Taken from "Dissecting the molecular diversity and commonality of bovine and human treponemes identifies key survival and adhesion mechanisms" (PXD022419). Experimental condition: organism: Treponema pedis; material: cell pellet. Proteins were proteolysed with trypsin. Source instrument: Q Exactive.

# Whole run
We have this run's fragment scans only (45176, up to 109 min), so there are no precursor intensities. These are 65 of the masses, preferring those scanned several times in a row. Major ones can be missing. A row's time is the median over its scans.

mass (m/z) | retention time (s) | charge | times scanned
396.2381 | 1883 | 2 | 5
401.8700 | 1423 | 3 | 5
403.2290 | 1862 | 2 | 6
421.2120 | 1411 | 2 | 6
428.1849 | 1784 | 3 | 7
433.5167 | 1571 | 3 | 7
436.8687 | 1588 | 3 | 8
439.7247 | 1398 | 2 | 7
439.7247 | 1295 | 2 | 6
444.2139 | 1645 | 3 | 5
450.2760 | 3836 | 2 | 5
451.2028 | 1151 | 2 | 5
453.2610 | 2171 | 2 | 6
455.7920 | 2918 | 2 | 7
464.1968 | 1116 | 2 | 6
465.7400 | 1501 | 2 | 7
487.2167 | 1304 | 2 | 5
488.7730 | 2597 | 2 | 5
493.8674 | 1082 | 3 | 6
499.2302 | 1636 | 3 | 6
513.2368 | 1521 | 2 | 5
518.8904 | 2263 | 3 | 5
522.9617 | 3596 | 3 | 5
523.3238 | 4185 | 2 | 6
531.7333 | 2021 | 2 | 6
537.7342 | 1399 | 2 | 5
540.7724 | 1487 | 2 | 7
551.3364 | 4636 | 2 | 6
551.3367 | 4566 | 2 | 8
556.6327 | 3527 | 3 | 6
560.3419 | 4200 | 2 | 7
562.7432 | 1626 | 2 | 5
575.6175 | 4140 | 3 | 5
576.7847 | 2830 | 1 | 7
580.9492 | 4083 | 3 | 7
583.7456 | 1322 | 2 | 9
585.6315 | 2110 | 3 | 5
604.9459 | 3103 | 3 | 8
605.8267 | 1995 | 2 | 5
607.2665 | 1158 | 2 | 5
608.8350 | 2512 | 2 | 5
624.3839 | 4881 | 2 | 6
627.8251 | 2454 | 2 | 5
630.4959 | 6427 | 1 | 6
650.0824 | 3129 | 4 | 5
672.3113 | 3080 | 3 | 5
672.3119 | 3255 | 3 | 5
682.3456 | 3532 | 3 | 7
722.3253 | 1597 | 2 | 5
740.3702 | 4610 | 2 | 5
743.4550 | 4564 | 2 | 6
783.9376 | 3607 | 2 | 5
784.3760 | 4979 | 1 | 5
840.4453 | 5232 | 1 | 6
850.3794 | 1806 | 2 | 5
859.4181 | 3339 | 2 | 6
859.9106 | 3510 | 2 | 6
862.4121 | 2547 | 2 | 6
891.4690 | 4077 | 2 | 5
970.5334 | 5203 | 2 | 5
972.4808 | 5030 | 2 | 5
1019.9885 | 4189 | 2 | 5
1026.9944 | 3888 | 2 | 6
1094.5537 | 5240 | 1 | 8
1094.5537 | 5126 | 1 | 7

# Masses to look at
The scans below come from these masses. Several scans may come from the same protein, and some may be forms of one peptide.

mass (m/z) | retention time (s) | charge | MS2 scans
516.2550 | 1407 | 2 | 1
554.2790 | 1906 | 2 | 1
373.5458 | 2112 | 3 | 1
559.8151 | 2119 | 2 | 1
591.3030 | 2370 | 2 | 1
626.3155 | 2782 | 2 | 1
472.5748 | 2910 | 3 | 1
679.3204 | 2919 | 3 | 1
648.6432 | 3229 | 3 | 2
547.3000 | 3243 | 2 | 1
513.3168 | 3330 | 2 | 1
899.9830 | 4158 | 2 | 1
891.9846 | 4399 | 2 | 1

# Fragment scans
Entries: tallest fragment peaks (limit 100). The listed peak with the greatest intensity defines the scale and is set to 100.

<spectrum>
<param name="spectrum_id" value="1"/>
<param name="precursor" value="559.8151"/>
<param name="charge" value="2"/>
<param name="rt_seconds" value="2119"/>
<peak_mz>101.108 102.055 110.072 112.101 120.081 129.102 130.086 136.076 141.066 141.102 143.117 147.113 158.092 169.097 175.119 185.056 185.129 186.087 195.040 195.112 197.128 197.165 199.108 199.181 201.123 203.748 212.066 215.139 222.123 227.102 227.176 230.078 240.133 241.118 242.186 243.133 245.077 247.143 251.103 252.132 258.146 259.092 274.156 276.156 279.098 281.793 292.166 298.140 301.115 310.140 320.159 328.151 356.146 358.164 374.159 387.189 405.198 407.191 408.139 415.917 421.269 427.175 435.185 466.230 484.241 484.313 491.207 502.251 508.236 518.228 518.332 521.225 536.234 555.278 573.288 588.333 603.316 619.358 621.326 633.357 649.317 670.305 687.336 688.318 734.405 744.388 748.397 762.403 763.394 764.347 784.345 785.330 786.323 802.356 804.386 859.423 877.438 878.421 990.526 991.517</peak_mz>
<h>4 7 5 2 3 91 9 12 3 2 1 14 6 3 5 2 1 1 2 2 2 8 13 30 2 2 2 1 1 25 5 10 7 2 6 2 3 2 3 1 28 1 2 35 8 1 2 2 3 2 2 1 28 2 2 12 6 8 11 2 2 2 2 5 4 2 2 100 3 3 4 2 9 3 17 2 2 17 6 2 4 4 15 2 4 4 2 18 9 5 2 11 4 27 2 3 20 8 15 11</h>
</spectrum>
Assignment: KIEEPFLSR
Confidence: 90%
Lower-ranked matches: none in contention
Protein: phenylalanine--tRNA ligase (pheS, S5ZYM0, Treponema pedis)
Fragment matches: 101.108: a1, 102.055: E immonium, 120.081: F immonium, 158.092: y1-NH3, 175.119: y1, 242.186: b2, 619.358: y5, 744.388: b6, 748.397: y6, 859.423: y7-H2O, 877.438: y7, 990.526: y8

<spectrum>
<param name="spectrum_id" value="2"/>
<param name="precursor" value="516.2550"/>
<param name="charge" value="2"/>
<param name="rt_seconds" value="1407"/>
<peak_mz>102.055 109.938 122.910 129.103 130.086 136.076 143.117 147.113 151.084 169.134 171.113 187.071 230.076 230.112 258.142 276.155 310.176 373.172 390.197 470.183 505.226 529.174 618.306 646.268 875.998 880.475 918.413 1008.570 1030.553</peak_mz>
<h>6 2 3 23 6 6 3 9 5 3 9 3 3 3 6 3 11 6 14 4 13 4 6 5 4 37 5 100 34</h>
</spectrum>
Assignment: LGENLDNEK
Confidence: 99%
Lower-ranked matches: none in contention
Protein: phenylalanine--tRNA ligase (pheS, S5ZYM0, Treponema pedis)
Fragment matches: 102.055: E immonium, 129.103: y1-H2O, 130.086: y1-NH3, 143.117: a2, 147.113: y1, 171.113: b2, 258.142: y2-H2O, 276.155: y2, 373.172: y3-NH3, 390.197: y3, 505.226: y4, 618.306: y5, 918.413: y8

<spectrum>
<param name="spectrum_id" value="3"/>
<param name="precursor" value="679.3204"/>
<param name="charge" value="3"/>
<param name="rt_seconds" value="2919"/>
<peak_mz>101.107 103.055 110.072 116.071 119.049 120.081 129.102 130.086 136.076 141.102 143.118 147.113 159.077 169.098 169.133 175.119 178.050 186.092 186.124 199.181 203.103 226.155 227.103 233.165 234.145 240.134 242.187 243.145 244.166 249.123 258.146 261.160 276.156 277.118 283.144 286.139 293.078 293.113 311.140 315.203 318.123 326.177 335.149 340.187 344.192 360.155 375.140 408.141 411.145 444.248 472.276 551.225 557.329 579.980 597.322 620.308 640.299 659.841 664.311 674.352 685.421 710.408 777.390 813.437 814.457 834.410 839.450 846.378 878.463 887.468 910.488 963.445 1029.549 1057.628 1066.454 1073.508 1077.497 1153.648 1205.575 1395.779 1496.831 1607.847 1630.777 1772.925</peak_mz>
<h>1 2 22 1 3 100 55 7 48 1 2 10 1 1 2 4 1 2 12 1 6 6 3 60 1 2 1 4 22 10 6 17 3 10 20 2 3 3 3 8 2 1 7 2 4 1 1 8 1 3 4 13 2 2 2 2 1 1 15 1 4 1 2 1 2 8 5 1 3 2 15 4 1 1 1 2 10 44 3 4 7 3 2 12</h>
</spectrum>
Assignment: no confident match

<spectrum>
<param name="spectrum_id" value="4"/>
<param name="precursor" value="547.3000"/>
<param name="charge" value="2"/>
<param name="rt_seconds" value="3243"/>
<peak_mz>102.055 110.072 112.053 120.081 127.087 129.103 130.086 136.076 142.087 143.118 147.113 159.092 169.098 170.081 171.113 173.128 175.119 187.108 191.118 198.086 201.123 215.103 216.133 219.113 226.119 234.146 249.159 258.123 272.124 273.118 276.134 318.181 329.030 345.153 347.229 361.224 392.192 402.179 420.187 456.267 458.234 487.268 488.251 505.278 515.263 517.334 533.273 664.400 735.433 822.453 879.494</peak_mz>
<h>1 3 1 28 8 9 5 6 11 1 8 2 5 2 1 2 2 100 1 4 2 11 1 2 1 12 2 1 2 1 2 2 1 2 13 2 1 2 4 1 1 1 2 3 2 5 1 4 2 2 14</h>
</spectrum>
Assignment: DVGSAFGILSK
Confidence: 99%
Lower-ranked matches: none in contention
Protein: phenylalanine--tRNA ligase (pheS, S5ZYM0, Treponema pedis)
Fragment matches: 120.081: F immonium, 129.103: y1-H2O, 130.086: y1-NH3, 143.118: GI-CO internal, 147.113: y1, 171.113: GI internal, 173.128: LS-CO internal, 187.108: a2, 191.118: AF-CO internal, 201.123: LS internal, 215.103: b2, 216.133: y2-H2O, 219.113: AF internal, 234.146: y2, 272.124: b3, 276.134: AFG internal, 318.181: FGI internal, 347.229: y3, 517.334: y5, 664.400: y6, 735.433: y7, 879.494: y9

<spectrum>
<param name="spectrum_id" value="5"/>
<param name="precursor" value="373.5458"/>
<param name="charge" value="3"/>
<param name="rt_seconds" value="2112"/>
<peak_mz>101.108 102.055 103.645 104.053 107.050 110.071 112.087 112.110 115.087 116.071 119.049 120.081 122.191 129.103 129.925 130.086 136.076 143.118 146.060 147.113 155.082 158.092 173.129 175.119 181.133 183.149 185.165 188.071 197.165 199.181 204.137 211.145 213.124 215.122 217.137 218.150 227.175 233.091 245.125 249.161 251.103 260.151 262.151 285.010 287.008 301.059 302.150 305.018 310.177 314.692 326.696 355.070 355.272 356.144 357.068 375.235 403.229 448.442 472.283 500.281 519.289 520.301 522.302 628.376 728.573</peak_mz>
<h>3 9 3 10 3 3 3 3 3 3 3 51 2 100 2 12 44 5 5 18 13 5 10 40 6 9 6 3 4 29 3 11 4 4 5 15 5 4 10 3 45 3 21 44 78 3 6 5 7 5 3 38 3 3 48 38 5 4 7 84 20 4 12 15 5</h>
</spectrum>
Assignment: KIEEPFLSR
Confidence: 99%
Lower-ranked matches: none in contention
Protein: phenylalanine--tRNA ligase (pheS, S5ZYM0, Treponema pedis)
Fragment matches: 101.108: a1, 102.055: E immonium, 112.087: R-NH3 immonium, 120.081: F immonium, 158.092: y1-NH3, 175.119: y1, 245.125: y2-NH3, 262.151: y2, 310.177: y5++, 356.144: EEP internal, 375.235: y3, 522.302: y4

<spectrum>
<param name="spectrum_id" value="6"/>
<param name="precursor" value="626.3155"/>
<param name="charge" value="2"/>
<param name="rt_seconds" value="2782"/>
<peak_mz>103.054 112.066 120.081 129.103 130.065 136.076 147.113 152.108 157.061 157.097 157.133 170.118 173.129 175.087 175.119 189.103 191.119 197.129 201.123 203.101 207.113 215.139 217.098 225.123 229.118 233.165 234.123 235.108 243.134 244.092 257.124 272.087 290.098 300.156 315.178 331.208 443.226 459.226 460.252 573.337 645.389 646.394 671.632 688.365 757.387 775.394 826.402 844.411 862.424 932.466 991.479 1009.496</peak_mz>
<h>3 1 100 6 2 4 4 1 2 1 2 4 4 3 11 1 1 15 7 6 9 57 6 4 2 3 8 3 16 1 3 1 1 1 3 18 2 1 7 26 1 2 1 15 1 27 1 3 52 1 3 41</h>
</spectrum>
Assignment: ELFSSDIEGVR
Confidence: 99%
Lower-ranked matches: none in contention
Protein: phenylalanine--tRNA ligase (pheS, S5ZYM0, Treponema pedis)
Fragment matches: 120.081: F immonium, 129.103: GV-CO internal, 157.097: GV internal, 175.119: y1, 201.123: DI-CO internal, 207.113: FS-CO internal, 215.139: a2, 217.098: FS-H2O internal, 225.123: b2-H2O, 229.118: DI internal, 235.108: FS internal, 243.134: b2, 272.087: SSD-H2O internal, 290.098: SSD internal, 300.156: IEG internal, 331.208: y3, 443.226: y4-NH3, 459.226: b4-H2O, 460.252: y4, 573.337: y5, 688.365: y6, 757.387: y7-H2O, 775.394: y7, 844.411: y8-H2O, 862.424: y8, 991.479: y9-H2O, 1009.496: y9

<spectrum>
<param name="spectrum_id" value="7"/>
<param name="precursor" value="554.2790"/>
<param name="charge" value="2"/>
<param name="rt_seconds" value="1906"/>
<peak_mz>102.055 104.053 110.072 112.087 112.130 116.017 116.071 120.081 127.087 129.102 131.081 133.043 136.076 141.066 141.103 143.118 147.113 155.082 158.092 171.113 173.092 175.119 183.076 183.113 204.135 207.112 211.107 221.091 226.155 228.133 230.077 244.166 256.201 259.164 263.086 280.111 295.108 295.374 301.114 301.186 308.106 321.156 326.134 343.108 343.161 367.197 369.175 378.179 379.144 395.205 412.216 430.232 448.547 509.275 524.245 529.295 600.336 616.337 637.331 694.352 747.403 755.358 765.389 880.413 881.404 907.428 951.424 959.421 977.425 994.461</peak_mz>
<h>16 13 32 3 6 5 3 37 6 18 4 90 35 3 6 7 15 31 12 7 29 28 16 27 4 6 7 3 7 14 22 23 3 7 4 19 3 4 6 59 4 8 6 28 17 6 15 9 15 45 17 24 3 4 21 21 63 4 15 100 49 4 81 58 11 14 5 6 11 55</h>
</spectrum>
Assignment: unassigned
Several fragments fit a peptide of similar m/z: EAC(+57.02)FAVEGPK, 2+, precursor 554.26. Ions: 147.113: y1, 244.166: y2, 301.186: y3, 430.232: y4, 529.295: y5, 600.336: y6, 747.403: y7, 907.428: y8

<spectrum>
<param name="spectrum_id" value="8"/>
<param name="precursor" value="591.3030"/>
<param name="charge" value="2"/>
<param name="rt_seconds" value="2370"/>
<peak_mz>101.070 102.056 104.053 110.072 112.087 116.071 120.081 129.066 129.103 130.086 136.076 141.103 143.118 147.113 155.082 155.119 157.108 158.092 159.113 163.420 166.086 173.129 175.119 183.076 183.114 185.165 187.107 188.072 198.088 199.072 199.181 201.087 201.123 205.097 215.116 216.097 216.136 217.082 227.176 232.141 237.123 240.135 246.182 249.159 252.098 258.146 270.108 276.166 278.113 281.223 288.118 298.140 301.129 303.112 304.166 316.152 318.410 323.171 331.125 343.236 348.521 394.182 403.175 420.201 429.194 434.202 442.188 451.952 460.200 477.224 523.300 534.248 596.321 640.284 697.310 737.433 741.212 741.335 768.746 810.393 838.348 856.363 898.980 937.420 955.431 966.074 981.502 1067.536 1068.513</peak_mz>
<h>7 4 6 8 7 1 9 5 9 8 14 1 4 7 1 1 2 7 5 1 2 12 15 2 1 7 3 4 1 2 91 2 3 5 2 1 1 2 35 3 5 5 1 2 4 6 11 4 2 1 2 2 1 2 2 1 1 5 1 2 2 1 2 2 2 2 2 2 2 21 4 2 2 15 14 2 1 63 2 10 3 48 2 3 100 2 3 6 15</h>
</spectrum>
Assignment: IIVDTYGGMGR
Confidence: 99%
Lower-ranked matches: none in contention
Protein: S-adenosylmethionine synthase (metK, A0AA87NRU6, Treponema medium)
Fragment matches: 104.053: M immonium, 112.087: R-NH3 immonium, 136.076: Y immonium, 157.108: y1-H2O, 158.092: y1-NH3, 175.119: y1, 199.072: DT-H2O internal, 199.181: a2, 215.116: y2-NH3, 217.082: DT internal, 227.176: b2, 232.141: y2, 278.113: YGG internal, 298.140: VDT-H2O internal, 303.112: GGMG internal, 316.152: VDT internal, 403.175: y4-NH3, 420.201: y4, 460.200: y5-NH3, 477.224: y5, 640.284: y6, 741.335: y7, 838.348: y8-H2O, 856.363: y8, 937.420: y9-H2O, 955.431: y9, 1068.513: y10

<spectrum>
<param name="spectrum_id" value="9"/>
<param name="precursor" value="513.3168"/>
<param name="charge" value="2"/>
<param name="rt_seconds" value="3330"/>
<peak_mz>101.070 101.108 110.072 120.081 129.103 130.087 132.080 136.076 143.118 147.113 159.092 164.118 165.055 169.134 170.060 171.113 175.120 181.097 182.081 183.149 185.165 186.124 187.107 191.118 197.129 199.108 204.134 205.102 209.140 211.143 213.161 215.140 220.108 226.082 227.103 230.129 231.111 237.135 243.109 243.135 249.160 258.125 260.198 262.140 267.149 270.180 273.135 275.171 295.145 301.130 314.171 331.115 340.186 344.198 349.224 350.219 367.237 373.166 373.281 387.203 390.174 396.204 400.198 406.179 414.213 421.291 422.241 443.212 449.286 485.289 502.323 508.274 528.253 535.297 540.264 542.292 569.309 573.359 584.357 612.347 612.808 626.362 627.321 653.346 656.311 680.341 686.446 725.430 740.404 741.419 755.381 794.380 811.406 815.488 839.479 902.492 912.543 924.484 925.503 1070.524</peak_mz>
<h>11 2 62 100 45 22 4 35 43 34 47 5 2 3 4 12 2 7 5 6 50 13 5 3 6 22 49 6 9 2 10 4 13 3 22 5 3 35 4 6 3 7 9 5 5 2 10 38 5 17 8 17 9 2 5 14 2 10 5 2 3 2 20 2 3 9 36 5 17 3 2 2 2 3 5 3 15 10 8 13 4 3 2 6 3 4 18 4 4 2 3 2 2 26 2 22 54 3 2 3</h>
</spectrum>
Assignment: LPEIAEILK
Confidence: 99%
Lower-ranked matches: none in contention
Protein: phenylalanine--tRNA ligase (pheS, S5ZYM0, Treponema pedis)
Fragment matches: 101.108: K immonium, 129.103: y1-H2O, 130.087: y1-NH3, 147.113: y1, 183.149: a2, 211.143: b2, 260.198: y2, 340.186: b3, 373.281: y3, 502.323: y4, 573.359: y5, 653.346: b6, 686.446: y6, 815.488: y7, 912.543: y8
Probable second peptide in the scan: VIVHYLNQFFAGK, 3+, precursor 512.62. Ions: 204.134: y2, 213.161: b2, 275.171: y3, 422.241: y4, 449.286: b4, 569.309: y5, 612.347: b5, 725.430: b6, 811.406: y7, 839.479: b7

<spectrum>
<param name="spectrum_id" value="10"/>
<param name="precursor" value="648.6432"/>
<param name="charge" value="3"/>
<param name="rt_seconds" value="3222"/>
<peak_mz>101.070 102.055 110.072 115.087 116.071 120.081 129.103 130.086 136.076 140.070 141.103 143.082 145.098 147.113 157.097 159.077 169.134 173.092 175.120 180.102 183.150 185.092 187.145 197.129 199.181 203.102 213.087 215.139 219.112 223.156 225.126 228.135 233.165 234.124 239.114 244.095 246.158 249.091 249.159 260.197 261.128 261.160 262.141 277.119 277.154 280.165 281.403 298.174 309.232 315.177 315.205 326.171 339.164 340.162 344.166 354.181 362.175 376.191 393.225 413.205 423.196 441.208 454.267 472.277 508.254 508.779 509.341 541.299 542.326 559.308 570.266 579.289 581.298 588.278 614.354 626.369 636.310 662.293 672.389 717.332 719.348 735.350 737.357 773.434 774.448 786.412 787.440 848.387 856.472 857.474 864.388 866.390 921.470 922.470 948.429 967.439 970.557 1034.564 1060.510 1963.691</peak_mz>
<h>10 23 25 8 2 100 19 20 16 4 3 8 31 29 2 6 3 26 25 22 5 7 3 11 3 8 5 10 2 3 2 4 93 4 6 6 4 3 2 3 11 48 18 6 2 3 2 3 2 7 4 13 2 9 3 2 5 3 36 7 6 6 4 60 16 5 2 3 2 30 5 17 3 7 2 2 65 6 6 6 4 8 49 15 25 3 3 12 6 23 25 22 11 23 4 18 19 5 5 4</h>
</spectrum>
Assignment: TTHTFFELTETGADFAR
Confidence: 99%
Lower-ranked matches: none in contention
Protein: phenylalanine--tRNA ligase (pheS, S5ZYM0, Treponema pedis)
Fragment matches: 102.055: E immonium, 110.072: H immonium, 120.081: F immonium, 175.120: y1, 185.092: b2-H2O, 203.102: b2, 244.095: GAD internal, 246.158: y2, 340.162: b3, 376.191: y3-NH3, 393.225: y3, 423.196: b4-H2O, 441.208: b4, 508.254: y4, 570.266: b5-H2O, 579.289: y5, 588.278: b5, 636.310: y6, 717.332: b6-H2O, 719.348: y7-H2O, 735.350: b6, 737.357: y7, 848.387: y8-H2O, 864.388: b7, 866.390: y8, 967.439: y9, 1060.510: b9-H2O

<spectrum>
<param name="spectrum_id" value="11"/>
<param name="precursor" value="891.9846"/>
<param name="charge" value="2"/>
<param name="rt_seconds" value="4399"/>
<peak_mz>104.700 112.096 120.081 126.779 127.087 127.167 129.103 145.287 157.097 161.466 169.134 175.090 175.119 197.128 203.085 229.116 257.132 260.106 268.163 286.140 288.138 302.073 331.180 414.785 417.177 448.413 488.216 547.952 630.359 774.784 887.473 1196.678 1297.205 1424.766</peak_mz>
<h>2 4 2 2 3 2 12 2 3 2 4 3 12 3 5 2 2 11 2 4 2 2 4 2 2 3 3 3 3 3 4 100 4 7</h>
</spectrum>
Assignment: AMGVEVPVLAWGIGIDR
Confidence: 80%
Lower-ranked matches: AMGIDVPVLAWGIGIDR (20%)
Protein: phenylalanine--tRNA ligase (pheS, S5ZYM0, Treponema pedis), if the peptide is right
Fragment matches, taking the likeliest candidate: 129.103: GV-CO internal, 157.097: GV internal, 169.134: VP-CO internal, 175.090: a2, 175.119: y1, 197.128: VP internal, 203.085: b2, 229.116: VE internal, 260.106: b3, 286.140: GVE internal, 288.138: MGV internal, 488.216: b5, 630.359: y6, 887.473: y8, 1196.678: y11

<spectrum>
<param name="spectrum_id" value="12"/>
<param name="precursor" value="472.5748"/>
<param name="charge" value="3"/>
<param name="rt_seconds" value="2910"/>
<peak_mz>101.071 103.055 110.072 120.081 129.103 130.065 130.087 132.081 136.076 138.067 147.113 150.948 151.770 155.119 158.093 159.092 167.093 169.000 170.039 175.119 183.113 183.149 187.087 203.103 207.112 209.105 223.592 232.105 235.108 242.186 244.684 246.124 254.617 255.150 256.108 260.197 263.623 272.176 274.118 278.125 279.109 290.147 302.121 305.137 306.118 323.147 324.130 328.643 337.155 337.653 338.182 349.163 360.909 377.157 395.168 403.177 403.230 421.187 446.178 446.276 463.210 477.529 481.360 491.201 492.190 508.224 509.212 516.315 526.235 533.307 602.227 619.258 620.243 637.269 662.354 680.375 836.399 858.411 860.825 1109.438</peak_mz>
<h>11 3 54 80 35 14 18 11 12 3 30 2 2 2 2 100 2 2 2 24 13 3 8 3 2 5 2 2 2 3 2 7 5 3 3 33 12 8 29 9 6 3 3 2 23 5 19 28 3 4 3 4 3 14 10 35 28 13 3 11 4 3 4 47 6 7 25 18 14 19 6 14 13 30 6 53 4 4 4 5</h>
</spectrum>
Assignment: EGHANQVFSWLK
Confidence: 99%
Lower-ranked matches: none in contention
Protein: phenylalanine--tRNA ligase (pheS, S5ZYM0, Treponema pedis)
Fragment matches: 101.071: Q immonium, 110.072: H immonium, 120.081: F immonium, 129.103: y1-H2O, 130.087: y1-NH3, 147.113: y1, 159.092: W immonium, 207.112: FS-CO internal, 209.105: HA internal, 235.108: FS internal, 242.186: y2-H2O, 246.124: SW-CO internal, 256.108: SW-H2O internal, 260.197: y2, 274.118: SW internal, 306.118: b3-H2O, 323.147: HAN internal, 324.130: b3, 377.157: b4-H2O, 395.168: b4, 403.177: FSW-H2O internal, 421.187: FSW internal, 446.276: y3, 491.201: b5-H2O, 509.212: b5, 533.307: y4, 619.258: b6-H2O, 620.243: b6-NH3, 637.269: b6, 680.375: y5

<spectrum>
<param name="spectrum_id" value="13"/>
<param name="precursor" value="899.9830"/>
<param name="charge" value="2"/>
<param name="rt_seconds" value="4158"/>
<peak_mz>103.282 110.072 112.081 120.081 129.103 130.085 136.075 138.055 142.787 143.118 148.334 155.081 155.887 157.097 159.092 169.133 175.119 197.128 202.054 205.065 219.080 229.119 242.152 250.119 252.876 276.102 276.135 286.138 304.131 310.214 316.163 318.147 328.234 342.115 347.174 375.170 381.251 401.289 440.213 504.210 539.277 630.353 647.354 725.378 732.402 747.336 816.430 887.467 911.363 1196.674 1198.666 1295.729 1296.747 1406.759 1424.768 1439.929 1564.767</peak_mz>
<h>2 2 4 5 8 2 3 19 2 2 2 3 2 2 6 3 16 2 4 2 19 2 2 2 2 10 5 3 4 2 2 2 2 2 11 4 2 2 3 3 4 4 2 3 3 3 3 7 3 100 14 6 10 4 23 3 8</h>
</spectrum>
Assignment: AM(+15.99)GVEVPVLAWGIGIDR
Confidence: 99%
Lower-ranked matches: none in contention
Protein: phenylalanine--tRNA ligase (pheS, S5ZYM0, Treponema pedis)
Fragment matches: 129.103: GV-CO internal, 155.081: b2-CH4SO, 157.097: GV internal, 159.092: W immonium, 169.133: VP-CO internal, 175.119: y1, 197.128: VP internal, 205.065: M(+15.99)G internal, 219.080: b2, 229.119: VE internal, 276.102: b3, 286.138: GVE internal, 304.131: M(+15.99)GV internal, 347.174: a4, 375.170: b4, 440.213: b5-CH4SO, 504.210: b5, 539.277: b6-CH4SO, 630.353: y6, 816.430: y7, 887.467: y8, 1196.674: y11, 1295.729: y12, 1406.759: y13-H2O, 1424.768: y13

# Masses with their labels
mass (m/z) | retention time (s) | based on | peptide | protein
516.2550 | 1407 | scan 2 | LGENLDNEK | pheS
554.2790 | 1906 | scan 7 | unknown | -
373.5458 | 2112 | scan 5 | KIEEPFLSR | pheS
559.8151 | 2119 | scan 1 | KIEEPFLSR | pheS
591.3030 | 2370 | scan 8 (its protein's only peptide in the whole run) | IIVDTYGGMGR | metK (rests on one peptide)
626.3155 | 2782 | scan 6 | ELFSSDIEGVR | pheS
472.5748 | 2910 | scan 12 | EGHANQVFSWLK | pheS
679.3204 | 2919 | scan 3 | unknown | -
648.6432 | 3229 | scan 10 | TTHTFFELTETGADFAR | pheS
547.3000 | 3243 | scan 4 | DVGSAFGILSK | pheS
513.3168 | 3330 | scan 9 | LPEIAEILK | pheS
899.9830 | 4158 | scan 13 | AM(+15.99)GVEVPVLAWGIGIDR | pheS
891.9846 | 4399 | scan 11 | AMGVEVPVLAWGIGIDR (uncertain) | pheS, if the peptide is right

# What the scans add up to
- Scans 1, 2, 4, 5, 6, 9, 10, 12 and 13: 8 peptides of phenylalanine--tRNA ligase (pheS, S5ZYM0, Treponema pedis). These scans cover residues 23-31, 40-51, 62-78, 98-106, 111-121, 319-327, 473-489 and 502-512 of its 515 residues. Scan 11 may belong here too.